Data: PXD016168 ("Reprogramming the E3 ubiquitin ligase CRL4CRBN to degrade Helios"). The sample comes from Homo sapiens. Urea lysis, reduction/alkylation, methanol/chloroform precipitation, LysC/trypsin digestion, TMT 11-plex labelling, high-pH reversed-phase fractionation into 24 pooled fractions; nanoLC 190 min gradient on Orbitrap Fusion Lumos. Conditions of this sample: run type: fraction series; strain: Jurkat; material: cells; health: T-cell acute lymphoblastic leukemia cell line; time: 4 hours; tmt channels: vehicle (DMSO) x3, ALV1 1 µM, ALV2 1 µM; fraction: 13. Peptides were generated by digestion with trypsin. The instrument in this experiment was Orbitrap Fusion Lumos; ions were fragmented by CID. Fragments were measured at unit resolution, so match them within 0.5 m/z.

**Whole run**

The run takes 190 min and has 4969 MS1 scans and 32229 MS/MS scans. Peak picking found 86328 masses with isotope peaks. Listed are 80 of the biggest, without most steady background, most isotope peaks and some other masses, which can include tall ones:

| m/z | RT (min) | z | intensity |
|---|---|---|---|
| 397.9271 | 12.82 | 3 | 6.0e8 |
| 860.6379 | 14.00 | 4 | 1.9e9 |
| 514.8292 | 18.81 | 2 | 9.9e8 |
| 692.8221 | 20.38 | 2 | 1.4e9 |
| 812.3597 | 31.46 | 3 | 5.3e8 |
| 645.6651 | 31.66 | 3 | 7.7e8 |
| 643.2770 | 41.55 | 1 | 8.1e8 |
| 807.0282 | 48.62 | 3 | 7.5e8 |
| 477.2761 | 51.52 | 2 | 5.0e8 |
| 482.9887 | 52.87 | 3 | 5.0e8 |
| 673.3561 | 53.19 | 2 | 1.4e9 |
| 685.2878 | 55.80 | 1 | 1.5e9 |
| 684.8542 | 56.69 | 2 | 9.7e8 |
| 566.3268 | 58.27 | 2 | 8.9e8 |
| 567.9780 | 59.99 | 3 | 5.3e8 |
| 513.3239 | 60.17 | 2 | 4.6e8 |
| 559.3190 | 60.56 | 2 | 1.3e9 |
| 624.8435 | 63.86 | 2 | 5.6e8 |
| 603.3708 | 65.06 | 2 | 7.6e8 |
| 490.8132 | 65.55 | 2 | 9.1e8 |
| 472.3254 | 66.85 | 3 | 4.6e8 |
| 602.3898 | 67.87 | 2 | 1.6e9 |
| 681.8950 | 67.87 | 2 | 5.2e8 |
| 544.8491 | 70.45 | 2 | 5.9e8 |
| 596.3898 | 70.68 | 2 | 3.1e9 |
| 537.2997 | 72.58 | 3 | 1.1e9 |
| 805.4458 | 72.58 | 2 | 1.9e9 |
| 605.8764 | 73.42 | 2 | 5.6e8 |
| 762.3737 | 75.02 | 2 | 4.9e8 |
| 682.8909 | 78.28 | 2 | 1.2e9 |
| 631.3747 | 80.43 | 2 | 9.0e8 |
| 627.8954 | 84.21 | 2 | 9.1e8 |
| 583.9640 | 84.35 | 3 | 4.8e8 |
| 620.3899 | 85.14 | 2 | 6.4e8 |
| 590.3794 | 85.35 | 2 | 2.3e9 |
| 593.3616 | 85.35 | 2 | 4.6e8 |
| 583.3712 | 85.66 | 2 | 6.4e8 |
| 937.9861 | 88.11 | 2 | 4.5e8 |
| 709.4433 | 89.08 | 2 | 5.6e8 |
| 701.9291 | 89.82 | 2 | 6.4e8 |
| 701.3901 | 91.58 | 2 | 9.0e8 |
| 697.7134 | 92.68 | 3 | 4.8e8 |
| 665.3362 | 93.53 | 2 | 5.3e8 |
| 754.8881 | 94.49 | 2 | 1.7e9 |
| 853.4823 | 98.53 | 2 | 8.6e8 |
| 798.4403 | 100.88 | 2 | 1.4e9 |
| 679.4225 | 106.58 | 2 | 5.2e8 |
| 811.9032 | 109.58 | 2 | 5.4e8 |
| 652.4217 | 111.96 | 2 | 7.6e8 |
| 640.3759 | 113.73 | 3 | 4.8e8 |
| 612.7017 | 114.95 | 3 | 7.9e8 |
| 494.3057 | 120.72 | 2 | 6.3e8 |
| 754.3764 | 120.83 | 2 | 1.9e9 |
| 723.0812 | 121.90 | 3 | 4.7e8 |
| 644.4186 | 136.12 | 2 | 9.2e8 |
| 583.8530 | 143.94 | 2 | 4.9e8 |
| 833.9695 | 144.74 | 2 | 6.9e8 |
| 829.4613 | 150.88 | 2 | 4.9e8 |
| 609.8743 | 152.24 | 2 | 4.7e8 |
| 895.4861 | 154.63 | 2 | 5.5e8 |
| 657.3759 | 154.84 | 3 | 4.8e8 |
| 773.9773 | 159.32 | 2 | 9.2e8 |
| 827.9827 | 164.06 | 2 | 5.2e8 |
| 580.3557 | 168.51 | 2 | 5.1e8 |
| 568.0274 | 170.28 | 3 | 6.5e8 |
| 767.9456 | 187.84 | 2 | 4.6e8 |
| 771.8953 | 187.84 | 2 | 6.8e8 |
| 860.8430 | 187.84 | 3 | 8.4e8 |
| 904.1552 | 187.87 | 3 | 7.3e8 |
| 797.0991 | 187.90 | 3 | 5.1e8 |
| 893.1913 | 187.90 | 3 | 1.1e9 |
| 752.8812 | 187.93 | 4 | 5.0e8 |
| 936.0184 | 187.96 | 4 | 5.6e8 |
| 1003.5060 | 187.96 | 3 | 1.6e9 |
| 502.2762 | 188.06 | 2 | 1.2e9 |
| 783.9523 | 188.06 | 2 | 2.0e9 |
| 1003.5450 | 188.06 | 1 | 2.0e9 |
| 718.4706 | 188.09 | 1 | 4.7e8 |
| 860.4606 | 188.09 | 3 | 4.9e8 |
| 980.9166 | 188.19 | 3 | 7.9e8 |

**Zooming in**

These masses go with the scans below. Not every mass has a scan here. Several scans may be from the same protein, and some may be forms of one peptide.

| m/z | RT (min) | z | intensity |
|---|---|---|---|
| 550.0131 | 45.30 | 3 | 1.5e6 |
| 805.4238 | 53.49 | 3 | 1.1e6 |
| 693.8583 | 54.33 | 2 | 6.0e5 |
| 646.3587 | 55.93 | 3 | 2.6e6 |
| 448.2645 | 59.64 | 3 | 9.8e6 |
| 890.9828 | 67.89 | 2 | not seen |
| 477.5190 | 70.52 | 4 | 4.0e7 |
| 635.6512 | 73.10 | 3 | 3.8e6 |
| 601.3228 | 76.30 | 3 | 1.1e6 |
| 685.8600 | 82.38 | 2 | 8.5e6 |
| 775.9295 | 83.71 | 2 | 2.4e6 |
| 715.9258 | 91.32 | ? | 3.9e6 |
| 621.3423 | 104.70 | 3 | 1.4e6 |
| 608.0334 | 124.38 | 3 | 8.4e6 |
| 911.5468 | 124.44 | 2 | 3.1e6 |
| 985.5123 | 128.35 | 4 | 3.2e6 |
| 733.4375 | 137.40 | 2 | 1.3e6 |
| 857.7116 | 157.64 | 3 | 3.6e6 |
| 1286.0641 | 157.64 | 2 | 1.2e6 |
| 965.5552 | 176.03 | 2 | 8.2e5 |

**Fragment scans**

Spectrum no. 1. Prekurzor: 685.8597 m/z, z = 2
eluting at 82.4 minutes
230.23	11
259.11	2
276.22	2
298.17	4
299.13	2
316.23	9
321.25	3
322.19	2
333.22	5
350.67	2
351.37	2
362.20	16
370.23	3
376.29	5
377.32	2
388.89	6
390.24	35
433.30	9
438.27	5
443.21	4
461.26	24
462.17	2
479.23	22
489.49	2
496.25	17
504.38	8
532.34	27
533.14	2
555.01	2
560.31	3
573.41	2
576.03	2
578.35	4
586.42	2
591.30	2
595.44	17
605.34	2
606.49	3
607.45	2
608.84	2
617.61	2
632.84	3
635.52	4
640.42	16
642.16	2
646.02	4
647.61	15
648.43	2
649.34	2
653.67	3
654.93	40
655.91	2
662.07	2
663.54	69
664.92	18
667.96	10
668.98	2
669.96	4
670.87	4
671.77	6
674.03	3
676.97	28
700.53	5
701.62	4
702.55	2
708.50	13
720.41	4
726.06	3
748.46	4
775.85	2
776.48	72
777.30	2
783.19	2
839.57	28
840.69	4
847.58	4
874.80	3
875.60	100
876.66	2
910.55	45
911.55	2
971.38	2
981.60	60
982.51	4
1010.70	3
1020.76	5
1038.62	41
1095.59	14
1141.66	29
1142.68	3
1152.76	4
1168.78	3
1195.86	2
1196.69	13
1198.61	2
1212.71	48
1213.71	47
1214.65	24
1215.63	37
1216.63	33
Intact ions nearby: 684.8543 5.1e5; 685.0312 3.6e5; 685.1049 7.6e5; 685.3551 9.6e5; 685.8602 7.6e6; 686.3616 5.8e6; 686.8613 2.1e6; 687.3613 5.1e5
Match: (tmt)-C(cam)AAMLVYGTR
Estimated confidence: confident
Source protein: Cleavage and polyadenylation specificity factor subunit 1 (CPSF1, Q10570)
Explained peaks: y2 at 276.22, y3-NH3 at 316.23, y3 at 333.22, a1 at 362.20, b1 at 390.24, a2 at 433.30, b2-H2O at 443.21, b2 at 461.26, b2+i at 462.17, y4-NH3 at 479.23, y4 at 496.25, a3 at 504.38, b3 at 532.34, b3+i at 533.14, y5-NH3 at 578.35, y5 at 595.44, b4 at 663.54, p-H2O²⁺ at 676.97, y6 at 708.50, a5 at 748.46, b5 at 776.48, b5+i at 777.30, y7 at 839.57, y7+i at 840.69, a6 at 847.58, b6 at 875.60, b6+i at 876.66, y8 at 910.55, y8+i at 911.55, y9 at 981.60, y9+i at 982.51, b7 at 1038.62, b8 at 1095.59, b9 at 1196.69

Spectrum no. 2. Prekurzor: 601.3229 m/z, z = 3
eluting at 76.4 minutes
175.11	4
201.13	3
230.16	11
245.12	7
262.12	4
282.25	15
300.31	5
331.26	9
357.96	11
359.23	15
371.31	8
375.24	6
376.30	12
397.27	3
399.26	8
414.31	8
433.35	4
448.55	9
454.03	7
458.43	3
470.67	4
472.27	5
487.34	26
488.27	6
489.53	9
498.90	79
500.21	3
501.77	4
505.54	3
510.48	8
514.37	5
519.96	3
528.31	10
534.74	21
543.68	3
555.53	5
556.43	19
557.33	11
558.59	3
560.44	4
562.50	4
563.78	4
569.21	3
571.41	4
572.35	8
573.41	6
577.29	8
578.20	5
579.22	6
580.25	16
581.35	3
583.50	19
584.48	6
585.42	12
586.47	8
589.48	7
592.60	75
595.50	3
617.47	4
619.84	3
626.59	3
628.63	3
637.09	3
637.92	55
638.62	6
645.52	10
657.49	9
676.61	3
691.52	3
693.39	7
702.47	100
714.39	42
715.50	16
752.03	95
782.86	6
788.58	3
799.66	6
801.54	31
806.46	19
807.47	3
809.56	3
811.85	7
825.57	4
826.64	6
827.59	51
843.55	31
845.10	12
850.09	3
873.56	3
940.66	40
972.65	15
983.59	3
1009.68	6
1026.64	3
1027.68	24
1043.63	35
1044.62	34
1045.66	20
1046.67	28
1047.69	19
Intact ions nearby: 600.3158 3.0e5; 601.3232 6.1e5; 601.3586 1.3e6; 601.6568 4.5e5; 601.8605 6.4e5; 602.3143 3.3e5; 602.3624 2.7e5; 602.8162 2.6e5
Match: LSVVEYDPGTHDLK(tmt)
Estimated confidence: confident
Source protein: Cleavage and polyadenylation specificity factor subunit 1 (CPSF1, Q10570)
Explained peaks: b2 at 201.13, b3-H2O at 282.25, b3 at 300.31, y1-NH3 at 359.23, y1 at 376.30, b4 at 399.26, y2 at 489.53, y7²⁺ at 498.90, b5 at 528.31, y12³⁺ at 534.74, y8²⁺ at 556.43, y9²⁺ at 637.92, b12²⁺ at 657.49, y10²⁺ at 702.47, y11²⁺ at 752.03, y12²⁺ at 801.54, b7 at 806.46, b7+i at 807.47, y13²⁺ at 845.10

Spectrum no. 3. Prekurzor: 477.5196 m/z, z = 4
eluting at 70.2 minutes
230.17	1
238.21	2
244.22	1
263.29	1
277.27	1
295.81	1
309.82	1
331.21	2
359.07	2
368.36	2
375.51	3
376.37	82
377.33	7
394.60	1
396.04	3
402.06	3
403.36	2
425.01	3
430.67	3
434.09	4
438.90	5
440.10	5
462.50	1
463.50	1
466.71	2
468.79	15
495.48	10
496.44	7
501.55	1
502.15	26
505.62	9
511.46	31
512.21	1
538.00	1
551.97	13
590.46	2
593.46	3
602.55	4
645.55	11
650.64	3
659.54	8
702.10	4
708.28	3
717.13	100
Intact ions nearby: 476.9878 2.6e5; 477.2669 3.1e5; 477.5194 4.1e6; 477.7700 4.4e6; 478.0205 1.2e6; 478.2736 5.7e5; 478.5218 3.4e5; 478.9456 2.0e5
Match: (tmt)-WHGEHLLTNDVK(tmt)
Estimated confidence: confident
Source protein: B-cell lymphoma/leukemia 11B (BCL11B, Q9C0K0)
Explained peaks: y2²⁺ at 238.21, y1 at 376.37, y1+i at 377.33, y5²⁺ at 403.36, b5²⁺ at 438.90, b6²⁺ at 495.48, b11-H2O³⁺ or b11-NH3³⁺ at 505.62, b11³⁺ at 511.46, b7²⁺ at 551.97, b8²⁺ at 602.55, b9²⁺ at 659.54, b10²⁺ at 717.13

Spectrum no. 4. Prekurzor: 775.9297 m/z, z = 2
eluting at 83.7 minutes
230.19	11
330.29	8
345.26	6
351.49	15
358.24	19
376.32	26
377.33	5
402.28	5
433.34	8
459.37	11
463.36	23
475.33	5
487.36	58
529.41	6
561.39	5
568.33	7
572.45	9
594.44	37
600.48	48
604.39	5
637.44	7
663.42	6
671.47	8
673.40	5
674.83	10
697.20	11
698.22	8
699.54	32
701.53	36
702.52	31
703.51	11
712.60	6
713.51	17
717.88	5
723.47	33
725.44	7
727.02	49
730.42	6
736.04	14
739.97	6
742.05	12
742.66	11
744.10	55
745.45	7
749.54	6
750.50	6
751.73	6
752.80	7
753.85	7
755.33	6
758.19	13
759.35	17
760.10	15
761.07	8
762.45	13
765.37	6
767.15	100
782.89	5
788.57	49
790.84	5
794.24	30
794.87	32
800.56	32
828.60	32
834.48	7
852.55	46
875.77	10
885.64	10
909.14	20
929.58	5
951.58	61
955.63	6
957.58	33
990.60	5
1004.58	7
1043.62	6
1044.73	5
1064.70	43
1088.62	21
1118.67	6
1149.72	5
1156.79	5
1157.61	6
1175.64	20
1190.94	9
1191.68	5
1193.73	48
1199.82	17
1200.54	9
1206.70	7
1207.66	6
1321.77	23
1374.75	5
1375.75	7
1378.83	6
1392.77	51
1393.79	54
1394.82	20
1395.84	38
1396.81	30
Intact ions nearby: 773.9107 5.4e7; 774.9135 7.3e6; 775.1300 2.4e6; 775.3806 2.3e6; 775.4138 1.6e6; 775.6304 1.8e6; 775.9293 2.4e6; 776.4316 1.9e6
Match: (tmt)-QEIVEEMSK(tmt)
Estimated confidence: confident
Source protein: Terminal uridylyltransferase 4 (TUT4, Q5TAX3)
Explained peaks: a1 at 330.29, b1 at 358.24, y1 at 376.32, y1+i at 377.33, a2 at 459.37, y2 at 463.36, b2 at 487.36, a3 at 572.45, y3 at 594.44, b3 at 600.48, a4 at 671.47, b4 at 699.54, y4 at 723.47, p-H2O²⁺ at 767.15, b5 at 828.60, y5-H2O at 834.48, y5 at 852.55, a6 at 929.58, y6 at 951.58, b6 at 957.58, y7 at 1064.70, b7 at 1088.62, b8-H2O at 1157.61, b8 at 1175.64, y8 at 1193.73

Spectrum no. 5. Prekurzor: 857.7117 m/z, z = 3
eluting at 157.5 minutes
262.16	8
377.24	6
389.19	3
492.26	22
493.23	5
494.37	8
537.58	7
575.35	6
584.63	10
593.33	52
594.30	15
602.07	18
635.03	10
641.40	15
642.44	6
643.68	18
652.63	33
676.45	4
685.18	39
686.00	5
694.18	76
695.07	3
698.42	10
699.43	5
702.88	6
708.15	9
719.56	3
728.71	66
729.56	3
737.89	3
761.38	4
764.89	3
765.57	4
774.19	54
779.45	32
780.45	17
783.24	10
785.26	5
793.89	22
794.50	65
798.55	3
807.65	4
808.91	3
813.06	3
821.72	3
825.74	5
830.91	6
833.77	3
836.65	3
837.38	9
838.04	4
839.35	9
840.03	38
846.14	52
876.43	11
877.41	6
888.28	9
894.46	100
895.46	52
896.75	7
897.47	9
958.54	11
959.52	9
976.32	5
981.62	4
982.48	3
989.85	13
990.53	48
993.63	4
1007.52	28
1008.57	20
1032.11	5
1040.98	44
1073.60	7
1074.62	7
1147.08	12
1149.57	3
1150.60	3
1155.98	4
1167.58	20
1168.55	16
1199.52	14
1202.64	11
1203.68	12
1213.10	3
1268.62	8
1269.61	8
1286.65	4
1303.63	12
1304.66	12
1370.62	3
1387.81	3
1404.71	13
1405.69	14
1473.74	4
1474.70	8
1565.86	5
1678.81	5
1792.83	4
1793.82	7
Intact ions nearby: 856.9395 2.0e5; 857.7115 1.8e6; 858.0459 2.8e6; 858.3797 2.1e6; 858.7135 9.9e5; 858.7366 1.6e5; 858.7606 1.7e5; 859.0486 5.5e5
Match: (tmt)-TYFGPYDETTC(cam)IDWTDDSR
Estimated confidence: confident
Source protein: Periodic tryptophan protein 2 homolog (PWP2, Q15269)
Explained peaks: y2 at 262.16, y3 at 377.24, y4 at 492.26, y4+i at 493.23, b2 at 494.37, y9²⁺ at 584.63, y5 at 593.33, y5+i at 594.30, b8²⁺ at 602.07, y10²⁺ at 635.03, b3 at 641.40, b3+i at 642.44, b9²⁺ at 652.63, y11-H2O²⁺ at 676.45, y11²⁺ at 685.18, b10-H2O²⁺ at 694.18, b4 at 698.42, b4+i at 699.43, b10²⁺ at 702.88, y6-H2O at 761.38, b11-H2O²⁺ at 774.19, y6 at 779.45, y6+i at 780.45, b11²⁺ at 783.24, y13²⁺ at 807.65, b12²⁺ at 839.35, y7-H2O at 876.43, y7 at 894.46, y7+i at 895.46, b6 at 958.54, b14²⁺ at 989.85, y8 at 1007.52, y8+i at 1008.57, b7 at 1073.60, y9-H2O at 1149.57, y9 at 1167.58, y9+i at 1168.55, b8 at 1202.64, y10 at 1268.62, b9 at 1303.63, b9+i at 1304.66, b10 at 1404.71, b10+i at 1405.69, b13 at 1792.83

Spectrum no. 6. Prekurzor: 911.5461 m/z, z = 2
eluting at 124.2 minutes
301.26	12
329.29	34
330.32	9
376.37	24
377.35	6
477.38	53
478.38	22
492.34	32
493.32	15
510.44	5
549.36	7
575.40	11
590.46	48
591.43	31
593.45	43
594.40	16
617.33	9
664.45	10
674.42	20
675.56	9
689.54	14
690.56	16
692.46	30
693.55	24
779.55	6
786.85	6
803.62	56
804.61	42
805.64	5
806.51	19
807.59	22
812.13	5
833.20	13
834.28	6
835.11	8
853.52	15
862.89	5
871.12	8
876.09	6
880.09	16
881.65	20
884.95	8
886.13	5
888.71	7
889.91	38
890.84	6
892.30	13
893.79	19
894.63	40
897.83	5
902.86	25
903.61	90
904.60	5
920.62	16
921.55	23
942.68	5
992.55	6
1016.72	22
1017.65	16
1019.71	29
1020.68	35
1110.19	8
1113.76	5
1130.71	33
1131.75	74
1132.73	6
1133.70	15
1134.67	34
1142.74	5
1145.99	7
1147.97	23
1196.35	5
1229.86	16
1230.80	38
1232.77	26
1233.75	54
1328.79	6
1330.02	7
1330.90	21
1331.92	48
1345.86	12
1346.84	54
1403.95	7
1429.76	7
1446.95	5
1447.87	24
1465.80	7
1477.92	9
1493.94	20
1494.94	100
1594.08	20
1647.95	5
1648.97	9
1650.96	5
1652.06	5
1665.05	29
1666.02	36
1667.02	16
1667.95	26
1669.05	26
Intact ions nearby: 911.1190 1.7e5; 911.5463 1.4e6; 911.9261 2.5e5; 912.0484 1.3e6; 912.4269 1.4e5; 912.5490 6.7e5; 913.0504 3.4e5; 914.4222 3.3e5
Match: (tmt)-VYTVNNVNVITK(tmt)
Estimated confidence: confident
Source protein: Ankyrin repeat domain-containing protein 13A (ANKRD13A, Q8IZ07)
Explained peaks: a1 at 301.26, b1 at 329.29, y1 at 376.37, y1+i at 377.35, y2 at 477.38, y2+i at 478.38, b2 at 492.34, b3-H2O at 575.40, y3 at 590.46, b3 at 593.45, b3+i at 594.40, a4 at 664.45, b4-H2O at 674.42, b4-H2O+i at 675.56, y4 at 689.54, b4 at 692.46, y5 at 803.62, b5 at 806.51, p-H2O²⁺ at 902.86, b6 at 920.62, y7 at 1016.72, y7+i at 1017.65, b7 at 1019.71, y8-NH3 at 1113.76, y8 at 1130.71, b8 at 1133.70, y9 at 1229.86, b9 at 1232.77, b10-NH3 at 1328.79, y10 at 1330.90, b10 at 1345.86, b11-NH3 at 1429.76, b11 at 1446.95, y11 at 1493.94

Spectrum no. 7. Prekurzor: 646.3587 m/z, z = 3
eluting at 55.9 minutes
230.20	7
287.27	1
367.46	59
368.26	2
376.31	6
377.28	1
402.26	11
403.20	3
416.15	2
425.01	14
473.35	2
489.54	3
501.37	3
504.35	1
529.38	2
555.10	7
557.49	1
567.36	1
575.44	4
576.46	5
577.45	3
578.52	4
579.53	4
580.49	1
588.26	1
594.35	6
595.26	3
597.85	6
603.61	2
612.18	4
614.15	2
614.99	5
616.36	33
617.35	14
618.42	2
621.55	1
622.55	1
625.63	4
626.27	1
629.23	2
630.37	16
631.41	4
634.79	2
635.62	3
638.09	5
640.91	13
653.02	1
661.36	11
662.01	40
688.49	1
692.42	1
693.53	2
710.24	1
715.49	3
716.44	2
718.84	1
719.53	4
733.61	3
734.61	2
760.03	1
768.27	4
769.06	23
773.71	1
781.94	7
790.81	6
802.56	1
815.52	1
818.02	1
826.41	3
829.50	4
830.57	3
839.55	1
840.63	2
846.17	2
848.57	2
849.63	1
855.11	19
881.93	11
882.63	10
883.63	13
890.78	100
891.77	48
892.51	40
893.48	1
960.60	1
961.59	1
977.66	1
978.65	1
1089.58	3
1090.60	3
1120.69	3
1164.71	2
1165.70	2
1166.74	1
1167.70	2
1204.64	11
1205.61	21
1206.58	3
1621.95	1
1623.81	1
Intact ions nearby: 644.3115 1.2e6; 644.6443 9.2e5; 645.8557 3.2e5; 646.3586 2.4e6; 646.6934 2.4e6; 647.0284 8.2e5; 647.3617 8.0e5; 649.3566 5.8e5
Match: (tmt)-GDVDVNMEDK(tmt)K(tmt)
Estimated confidence: confident
Source protein: 1-phosphatidylinositol 4,5-bisphosphate phosphodiesterase gamma-2 (PLCG2, P16885)
Explained peaks: y2²⁺ at 367.46, y1 at 376.31, y1+i at 377.28, b2 at 402.26, b2+i at 403.20, y3²⁺ at 425.01, a3 at 473.35, y4²⁺ at 489.54, b3 at 501.37, y5²⁺ at 555.10, y6²⁺ at 612.18, b4 at 616.36, b4+i at 617.35, y7²⁺ at 661.36, y2 at 733.61, y2+i at 734.61, b6 at 829.50, y3 at 848.57, y3+i at 849.63, b8 at 1089.58, b9 at 1204.64, y6-NH3 at 1205.61, y6-NH3+i at 1206.58

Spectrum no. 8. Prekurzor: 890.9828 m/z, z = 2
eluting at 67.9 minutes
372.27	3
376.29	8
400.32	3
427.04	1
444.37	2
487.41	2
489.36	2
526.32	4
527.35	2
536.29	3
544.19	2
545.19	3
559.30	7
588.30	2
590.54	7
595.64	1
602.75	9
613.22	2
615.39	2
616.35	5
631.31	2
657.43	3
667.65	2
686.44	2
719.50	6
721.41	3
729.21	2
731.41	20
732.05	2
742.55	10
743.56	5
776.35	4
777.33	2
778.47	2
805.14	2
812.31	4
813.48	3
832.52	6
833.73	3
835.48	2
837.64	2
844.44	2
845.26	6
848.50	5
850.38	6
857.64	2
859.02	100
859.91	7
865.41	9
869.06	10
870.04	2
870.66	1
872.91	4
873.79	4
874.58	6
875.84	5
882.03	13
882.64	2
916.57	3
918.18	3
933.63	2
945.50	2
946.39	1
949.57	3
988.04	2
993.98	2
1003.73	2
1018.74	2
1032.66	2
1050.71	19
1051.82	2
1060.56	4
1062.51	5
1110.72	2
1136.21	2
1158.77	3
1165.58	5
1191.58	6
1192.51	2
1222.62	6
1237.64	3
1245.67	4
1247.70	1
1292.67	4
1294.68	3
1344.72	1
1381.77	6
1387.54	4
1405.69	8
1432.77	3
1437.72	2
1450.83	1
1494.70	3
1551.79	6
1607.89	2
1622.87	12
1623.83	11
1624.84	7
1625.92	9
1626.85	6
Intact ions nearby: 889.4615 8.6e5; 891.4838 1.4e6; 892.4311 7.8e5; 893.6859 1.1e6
Match: (tmt)-GLSEDTTEETLK(tmt)
Estimated confidence: confident
Source protein: Nucleolin (NCL, P19338)
Explained peaks: a2 at 372.27, y1 at 376.29, b2 at 400.32, y2 at 489.36, y3 at 590.54, b4 at 616.35, y4 at 719.50, b5 at 731.41, b6 at 832.52, y5 at 848.50, p-H2O²⁺ at 882.03, b7 at 933.63, y6 at 949.57, y7-H2O at 1032.66, y7 at 1050.71, y7+i at 1051.82, b8 at 1062.51, y8 at 1165.58, b9 at 1191.58, b9+i at 1192.51, b10 at 1292.67, y9 at 1294.68, y10 at 1381.77, b11 at 1405.69

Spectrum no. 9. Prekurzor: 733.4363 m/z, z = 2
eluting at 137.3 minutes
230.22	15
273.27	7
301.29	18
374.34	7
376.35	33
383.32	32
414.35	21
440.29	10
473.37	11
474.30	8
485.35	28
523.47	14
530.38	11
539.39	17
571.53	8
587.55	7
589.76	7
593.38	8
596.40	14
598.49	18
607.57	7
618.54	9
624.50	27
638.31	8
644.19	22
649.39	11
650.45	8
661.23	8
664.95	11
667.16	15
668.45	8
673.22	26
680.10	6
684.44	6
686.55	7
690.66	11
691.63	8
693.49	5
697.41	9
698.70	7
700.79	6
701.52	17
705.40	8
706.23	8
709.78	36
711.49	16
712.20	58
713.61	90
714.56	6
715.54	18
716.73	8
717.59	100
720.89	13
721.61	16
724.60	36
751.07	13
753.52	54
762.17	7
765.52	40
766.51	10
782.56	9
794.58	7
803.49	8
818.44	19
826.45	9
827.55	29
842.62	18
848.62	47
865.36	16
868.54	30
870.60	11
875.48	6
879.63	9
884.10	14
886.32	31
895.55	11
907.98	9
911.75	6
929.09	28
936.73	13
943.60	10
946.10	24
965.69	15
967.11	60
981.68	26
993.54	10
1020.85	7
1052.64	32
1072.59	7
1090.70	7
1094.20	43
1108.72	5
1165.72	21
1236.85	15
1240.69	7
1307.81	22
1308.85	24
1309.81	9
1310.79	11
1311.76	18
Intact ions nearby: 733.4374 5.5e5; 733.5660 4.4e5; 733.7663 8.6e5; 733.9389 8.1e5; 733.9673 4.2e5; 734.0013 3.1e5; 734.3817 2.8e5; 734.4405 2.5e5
Match: (tmt)-ALALDETFK(tmt)
Estimated confidence: confident
Source protein: Tetratricopeptide repeat protein 14 (TTC14, Q96N46)
Explained peaks: a1 at 273.27, b1 at 301.29, y1 at 376.35, b2 at 414.35, b3 at 485.35, y2 at 523.47, b4 at 598.49, y3-NH3 at 607.57, y3 at 624.50, b5 at 713.61, b5+i at 714.56, p-H2O²⁺ at 724.60, y4 at 753.52, b6 at 842.62, y5 at 868.54, b7 at 943.60, y6 at 981.68, y7 at 1052.64, b8-H2O at 1072.59, b8 at 1090.70, y8 at 1165.72

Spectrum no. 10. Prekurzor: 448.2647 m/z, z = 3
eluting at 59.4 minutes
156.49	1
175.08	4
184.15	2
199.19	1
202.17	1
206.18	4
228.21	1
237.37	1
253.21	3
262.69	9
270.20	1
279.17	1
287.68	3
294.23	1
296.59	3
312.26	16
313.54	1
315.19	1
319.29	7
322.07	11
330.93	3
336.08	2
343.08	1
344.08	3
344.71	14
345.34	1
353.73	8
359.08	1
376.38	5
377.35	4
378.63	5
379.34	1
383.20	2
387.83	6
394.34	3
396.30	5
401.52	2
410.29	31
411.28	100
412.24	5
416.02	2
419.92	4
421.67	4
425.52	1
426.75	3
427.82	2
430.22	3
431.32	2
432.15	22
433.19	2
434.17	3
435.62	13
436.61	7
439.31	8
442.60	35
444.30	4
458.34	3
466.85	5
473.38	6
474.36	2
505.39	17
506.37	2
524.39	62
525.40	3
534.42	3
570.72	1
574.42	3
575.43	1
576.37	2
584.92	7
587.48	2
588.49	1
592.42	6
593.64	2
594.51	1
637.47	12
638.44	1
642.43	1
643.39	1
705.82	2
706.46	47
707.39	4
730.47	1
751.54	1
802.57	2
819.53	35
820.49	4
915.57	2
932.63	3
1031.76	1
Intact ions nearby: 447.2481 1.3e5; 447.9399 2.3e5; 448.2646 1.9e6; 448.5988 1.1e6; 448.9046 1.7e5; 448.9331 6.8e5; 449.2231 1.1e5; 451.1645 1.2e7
Match: (tmt)-FQSNLIVHR
Estimated confidence: confident
Source protein: B-cell lymphoma/leukemia 11B (BCL11B, Q9C0K0)
Explained peaks: y3²⁺ at 206.18, y4²⁺ at 262.69, y2 at 312.26, y5²⁺ at 319.29, b4-H2O²⁺ at 344.71, b4²⁺ at 353.73, y6²⁺ at 376.38, b5²⁺ at 410.29, y3 at 411.28, y3+i at 412.24, y7²⁺ at 419.92, p-H2O³⁺ at 442.60, b6²⁺ at 466.85, b2 at 505.39, b2+i at 506.37, y4 at 524.39, y4+i at 525.40, b3-H2O at 574.42, b3-H2O+i at 575.43, b8²⁺ at 584.92, b3 at 592.42, y5 at 637.47, y5+i at 638.44, b4 at 706.46, b4+i at 707.39, y6 at 751.54, b5 at 819.53, b5+i at 820.49, b6-NH3 at 915.57, b6 at 932.63

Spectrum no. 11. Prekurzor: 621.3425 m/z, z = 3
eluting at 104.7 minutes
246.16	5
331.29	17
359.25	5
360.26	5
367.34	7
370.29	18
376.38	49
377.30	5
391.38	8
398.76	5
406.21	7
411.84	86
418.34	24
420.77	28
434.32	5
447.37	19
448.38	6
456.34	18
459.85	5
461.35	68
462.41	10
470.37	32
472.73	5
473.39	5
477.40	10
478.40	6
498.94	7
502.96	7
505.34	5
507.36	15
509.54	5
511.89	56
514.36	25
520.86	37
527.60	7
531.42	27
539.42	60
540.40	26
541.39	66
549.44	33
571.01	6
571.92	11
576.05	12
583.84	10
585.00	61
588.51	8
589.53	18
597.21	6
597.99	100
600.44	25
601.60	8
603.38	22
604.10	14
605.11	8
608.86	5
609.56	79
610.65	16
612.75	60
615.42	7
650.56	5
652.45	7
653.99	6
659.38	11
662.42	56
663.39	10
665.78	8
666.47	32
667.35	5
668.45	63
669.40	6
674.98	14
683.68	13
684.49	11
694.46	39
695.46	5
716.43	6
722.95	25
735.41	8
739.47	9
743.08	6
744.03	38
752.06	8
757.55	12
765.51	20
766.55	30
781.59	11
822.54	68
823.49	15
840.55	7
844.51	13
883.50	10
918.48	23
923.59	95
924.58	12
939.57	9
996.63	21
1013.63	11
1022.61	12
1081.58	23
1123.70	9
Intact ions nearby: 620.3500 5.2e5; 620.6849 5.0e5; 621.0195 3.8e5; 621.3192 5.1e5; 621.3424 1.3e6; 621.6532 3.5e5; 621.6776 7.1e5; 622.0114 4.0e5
Match: (tmt)-HFPQTVTGAYLSGVR
Estimated confidence: confident
Source protein: Lysine-specific histone demethylase 2 (KDM1B, Q8NB78)
Explained peaks: y3 at 331.29, b1 at 367.34, b4²⁺ at 370.29, y8²⁺ at 411.84, y4 at 418.34, b5²⁺ at 420.77, b6²⁺ at 470.37, y10²⁺ at 511.89, b2 at 514.36, b7²⁺ at 520.86, y5 at 531.42, b8²⁺ at 549.44, b9-H2O²⁺ at 576.05, b9²⁺ at 585.00, b10²⁺ at 666.47, y13²⁺ at 674.98, y6 at 694.46, y6+i at 695.46, b11²⁺ at 722.95, b4 at 739.47, b12-H2O²⁺ at 757.55, y7 at 765.51, b12²⁺ at 766.55, y8 at 822.54, b5 at 840.55, b14²⁺ at 844.51, y9 at 923.59, y9+i at 924.58, b6 at 939.57, y10 at 1022.61, y11 at 1123.70

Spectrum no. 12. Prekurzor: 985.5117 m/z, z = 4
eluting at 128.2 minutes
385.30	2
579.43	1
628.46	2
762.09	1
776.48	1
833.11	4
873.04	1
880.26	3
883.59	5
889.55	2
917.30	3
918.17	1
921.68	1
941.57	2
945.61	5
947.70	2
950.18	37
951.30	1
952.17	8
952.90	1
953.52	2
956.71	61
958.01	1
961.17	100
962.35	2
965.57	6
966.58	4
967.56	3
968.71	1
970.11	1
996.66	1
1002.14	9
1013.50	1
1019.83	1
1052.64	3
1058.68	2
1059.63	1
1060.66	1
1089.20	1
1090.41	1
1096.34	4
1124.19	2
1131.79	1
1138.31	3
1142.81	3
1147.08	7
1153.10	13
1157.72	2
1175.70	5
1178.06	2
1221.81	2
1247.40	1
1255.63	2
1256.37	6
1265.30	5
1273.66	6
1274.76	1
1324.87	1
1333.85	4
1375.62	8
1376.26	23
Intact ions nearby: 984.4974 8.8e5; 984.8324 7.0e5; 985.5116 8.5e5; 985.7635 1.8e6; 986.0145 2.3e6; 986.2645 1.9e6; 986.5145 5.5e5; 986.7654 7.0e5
Match: (tmt)-QENIAGPC(cam)RPAQLPAVAPIAASSHPHSSVITS(ph)PLR
Estimated confidence: possible
Other possibilities: (tmt)-QENIAGPC(cam)RPAQLPAVAPIAASSHPHSS(ph)VITSPLR [unlikely]; (tmt)-QENIAGPC(cam)RPAQLPAVAPIAASSHPHS(ph)SVITSPLR [unlikely]
Same sequence; the site is what is uncertain.
Source protein: B-cell lymphoma/leukemia 11B (BCL11B, Q9C0K0)
Explained peaks (best match): b13²⁺ at 833.11, y27³⁺ at 947.70, p-H3PO4⁴⁺ at 961.17, b17²⁺ at 1002.14, y22²⁺ at 1138.31, b20²⁺ at 1142.81, b32-H3PO4³⁺ at 1153.10, y11-H3PO4 at 1175.70, b23²⁺ at 1265.30, y11 at 1273.66, y11+i at 1274.76

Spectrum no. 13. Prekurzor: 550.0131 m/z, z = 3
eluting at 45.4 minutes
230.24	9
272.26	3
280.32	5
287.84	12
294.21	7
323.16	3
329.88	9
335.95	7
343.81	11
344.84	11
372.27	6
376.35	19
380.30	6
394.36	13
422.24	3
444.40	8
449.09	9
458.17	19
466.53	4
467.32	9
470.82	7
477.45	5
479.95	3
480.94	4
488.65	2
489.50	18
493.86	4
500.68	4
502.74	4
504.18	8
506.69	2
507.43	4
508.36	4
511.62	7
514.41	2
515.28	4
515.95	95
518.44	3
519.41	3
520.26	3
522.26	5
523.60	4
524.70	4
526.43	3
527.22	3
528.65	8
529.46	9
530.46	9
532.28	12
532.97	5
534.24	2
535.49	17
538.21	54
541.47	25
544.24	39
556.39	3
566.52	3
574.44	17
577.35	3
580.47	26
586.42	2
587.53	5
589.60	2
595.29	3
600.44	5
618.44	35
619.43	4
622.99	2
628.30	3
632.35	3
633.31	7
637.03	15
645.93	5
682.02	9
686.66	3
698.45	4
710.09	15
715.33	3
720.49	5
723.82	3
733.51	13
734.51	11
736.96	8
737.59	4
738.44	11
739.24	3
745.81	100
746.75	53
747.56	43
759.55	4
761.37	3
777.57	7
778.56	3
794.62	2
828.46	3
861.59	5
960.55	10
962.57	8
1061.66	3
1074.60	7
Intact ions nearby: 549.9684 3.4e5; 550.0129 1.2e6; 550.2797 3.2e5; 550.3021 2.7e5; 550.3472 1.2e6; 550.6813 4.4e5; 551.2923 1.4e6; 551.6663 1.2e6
Match: (tmt)-K(tmt)VTQDELK(tmt)
Estimated confidence: confident
Source protein: Nucleolin (NCL, P19338)
Explained peaks: b2²⁺ at 343.81, y1 at 376.35, b3²⁺ at 394.36, b4²⁺ at 458.17, y2 at 489.50, b5²⁺ at 515.95, p-H2O³⁺ at 544.24, b6²⁺ at 580.47, b1 at 587.53, y3 at 618.44, y3+i at 619.43, b7²⁺ at 637.03, b2 at 686.66, y4 at 733.51, y5 at 861.59, y6 at 962.57, y7 at 1061.66

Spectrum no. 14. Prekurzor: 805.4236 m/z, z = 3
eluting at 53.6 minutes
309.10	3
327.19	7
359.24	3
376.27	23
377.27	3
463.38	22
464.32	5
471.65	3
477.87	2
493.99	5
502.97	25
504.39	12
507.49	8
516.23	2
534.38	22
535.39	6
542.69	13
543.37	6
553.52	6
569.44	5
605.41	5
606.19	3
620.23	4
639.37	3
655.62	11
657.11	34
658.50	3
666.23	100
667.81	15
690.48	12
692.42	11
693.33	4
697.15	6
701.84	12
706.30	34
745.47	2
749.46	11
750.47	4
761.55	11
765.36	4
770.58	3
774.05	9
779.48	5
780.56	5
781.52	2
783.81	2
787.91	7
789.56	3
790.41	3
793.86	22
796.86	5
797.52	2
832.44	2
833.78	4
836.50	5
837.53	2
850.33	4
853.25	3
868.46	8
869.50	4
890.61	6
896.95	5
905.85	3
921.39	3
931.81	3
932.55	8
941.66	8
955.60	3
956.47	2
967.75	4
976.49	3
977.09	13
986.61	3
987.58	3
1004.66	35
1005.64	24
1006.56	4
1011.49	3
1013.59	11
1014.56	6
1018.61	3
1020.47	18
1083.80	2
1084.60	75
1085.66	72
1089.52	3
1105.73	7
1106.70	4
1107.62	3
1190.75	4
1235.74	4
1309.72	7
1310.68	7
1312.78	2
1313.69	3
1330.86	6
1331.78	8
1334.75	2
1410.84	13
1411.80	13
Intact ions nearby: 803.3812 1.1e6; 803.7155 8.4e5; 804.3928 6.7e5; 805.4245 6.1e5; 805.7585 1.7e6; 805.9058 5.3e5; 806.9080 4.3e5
Match: (tmt)-EPLSNDGAAPGATPASGSAASK(tmt)
Estimated confidence: confident
Source protein: Vacuolar protein sorting-associated protein 11 homolog (VPS11, Q9H270)
Explained peaks: y1 at 376.27, y1+i at 377.27, y2 at 463.38, y2+i at 464.32, y9²⁺ at 502.97, y3 at 534.38, y3+i at 535.39, b3 at 569.44, y4 at 605.41, b12²⁺ at 655.62, y13-H2O²⁺ at 657.11, y13²⁺ at 666.23, y5 at 692.42, y5+i at 693.33, y14²⁺ at 701.84, b13²⁺ at 706.30, y6 at 749.46, y6+i at 750.47, b5 at 770.58, y7 at 836.50, y7+i at 837.53, b6-NH3 at 868.46, b6-NH3+i at 869.50, b20²⁺ at 976.49, y9-H2O at 986.61, y9 at 1004.66, y9+i at 1005.64, b8 at 1013.59, b8+i at 1014.56, b9 at 1084.60, y10 at 1105.73, y10+i at 1106.70, b12 at 1309.72, b12+i at 1310.68, y13 at 1330.86, b13 at 1410.84, b13+i at 1411.80

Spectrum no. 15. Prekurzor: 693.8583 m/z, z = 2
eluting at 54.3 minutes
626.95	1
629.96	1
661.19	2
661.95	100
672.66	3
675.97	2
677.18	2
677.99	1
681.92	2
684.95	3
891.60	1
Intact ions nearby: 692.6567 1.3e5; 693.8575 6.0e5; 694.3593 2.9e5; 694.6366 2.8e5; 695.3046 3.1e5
Match: (tmt)-C(cam)AAM(ox)LVYGTR
Estimated confidence: possible
Source protein: Cleavage and polyadenylation specificity factor subunit 1 (CPSF1, Q10570), if the peptide is right
Explained peaks: p-H2O²⁺ at 684.95

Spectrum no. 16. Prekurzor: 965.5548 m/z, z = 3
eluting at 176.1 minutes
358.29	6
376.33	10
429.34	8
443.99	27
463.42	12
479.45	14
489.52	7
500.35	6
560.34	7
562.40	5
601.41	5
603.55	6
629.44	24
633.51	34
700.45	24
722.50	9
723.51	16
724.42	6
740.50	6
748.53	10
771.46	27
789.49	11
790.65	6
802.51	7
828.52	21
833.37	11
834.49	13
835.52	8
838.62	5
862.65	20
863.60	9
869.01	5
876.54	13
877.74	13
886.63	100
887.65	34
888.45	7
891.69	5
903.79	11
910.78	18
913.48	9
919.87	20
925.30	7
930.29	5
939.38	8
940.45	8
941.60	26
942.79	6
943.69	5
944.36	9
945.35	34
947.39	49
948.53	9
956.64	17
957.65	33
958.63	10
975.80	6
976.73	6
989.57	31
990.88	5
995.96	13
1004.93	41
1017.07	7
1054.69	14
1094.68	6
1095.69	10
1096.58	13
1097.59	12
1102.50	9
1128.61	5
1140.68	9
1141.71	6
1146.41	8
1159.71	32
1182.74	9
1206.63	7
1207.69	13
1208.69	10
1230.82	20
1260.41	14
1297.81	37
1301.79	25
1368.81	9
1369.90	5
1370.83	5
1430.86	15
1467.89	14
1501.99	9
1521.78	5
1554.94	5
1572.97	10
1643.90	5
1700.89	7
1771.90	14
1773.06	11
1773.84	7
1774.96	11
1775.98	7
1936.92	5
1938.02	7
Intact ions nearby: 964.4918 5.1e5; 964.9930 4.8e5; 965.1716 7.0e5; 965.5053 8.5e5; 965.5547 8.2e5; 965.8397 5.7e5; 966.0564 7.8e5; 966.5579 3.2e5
Match: not identified

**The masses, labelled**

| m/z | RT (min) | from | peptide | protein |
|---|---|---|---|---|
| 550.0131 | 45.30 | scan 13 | (tmt)-K(tmt)VTQDELK(tmt) | NCL |
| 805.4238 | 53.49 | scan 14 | (tmt)-EPLSNDGAAPGATPASGSAASK(tmt) | VPS11 |
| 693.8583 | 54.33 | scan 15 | (tmt)-C(cam)AAM(ox)LVYGTR (uncertain) | CPSF1, if the peptide is right |
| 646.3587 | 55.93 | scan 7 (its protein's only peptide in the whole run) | (tmt)-GDVDVNMEDK(tmt)K(tmt) | PLCG2 (rests on one peptide) |
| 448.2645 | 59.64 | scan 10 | (tmt)-FQSNLIVHR | BCL11B |
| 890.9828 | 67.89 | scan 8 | (tmt)-GLSEDTTEETLK(tmt) | NCL |
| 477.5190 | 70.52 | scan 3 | (tmt)-WHGEHLLTNDVK(tmt) | BCL11B |
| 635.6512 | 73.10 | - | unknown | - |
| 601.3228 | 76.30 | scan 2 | LSVVEYDPGTHDLK(tmt) | CPSF1 |
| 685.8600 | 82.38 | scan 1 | (tmt)-C(cam)AAMLVYGTR | CPSF1 |
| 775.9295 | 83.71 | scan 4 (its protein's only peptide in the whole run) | (tmt)-QEIVEEMSK(tmt) | TUT4 (rests on one peptide) |
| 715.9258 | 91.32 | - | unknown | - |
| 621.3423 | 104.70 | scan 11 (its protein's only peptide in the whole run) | (tmt)-HFPQTVTGAYLSGVR | KDM1B (rests on one peptide) |
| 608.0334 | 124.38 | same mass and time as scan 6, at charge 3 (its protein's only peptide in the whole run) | (tmt)-VYTVNNVNVITK(tmt) | ANKRD13A (rests on one peptide) |
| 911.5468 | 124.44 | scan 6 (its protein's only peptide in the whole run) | (tmt)-VYTVNNVNVITK(tmt) | ANKRD13A (rests on one peptide) |
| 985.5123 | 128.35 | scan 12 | (tmt)-QENIAGPC(cam)RPAQLPAVAPIAASSHPHSSVITS(ph)PLR (site uncertain) | BCL11B |
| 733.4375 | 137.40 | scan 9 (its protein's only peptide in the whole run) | (tmt)-ALALDETFK(tmt) | TTC14 (rests on one peptide) |
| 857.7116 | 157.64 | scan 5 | (tmt)-TYFGPYDETTC(cam)IDWTDDSR | PWP2 |
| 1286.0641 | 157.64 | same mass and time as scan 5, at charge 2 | (tmt)-TYFGPYDETTC(cam)IDWTDDSR | PWP2 |
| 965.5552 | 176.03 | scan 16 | unknown | - |

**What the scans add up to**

- Scans 1 and 2: 2 peptides of Cleavage and polyadenylation specificity factor subunit 1 (CPSF1, Q10570). These scans cover residues 103-116 and 149-158 of its 1443 residues. Scan 15 may belong here too.
- Scans 3, 10 and 12: 3 peptides of B-cell lymphoma/leukemia 11B (BCL11B, Q9C0K0). These scans cover residues 138-172, 438-446 and 876-887 of its 894 residues.
- Scans 8 and 13: 2 peptides of Nucleolin (NCL, P19338). These scans cover residues 403-410 and 578-589 of its 710 residues.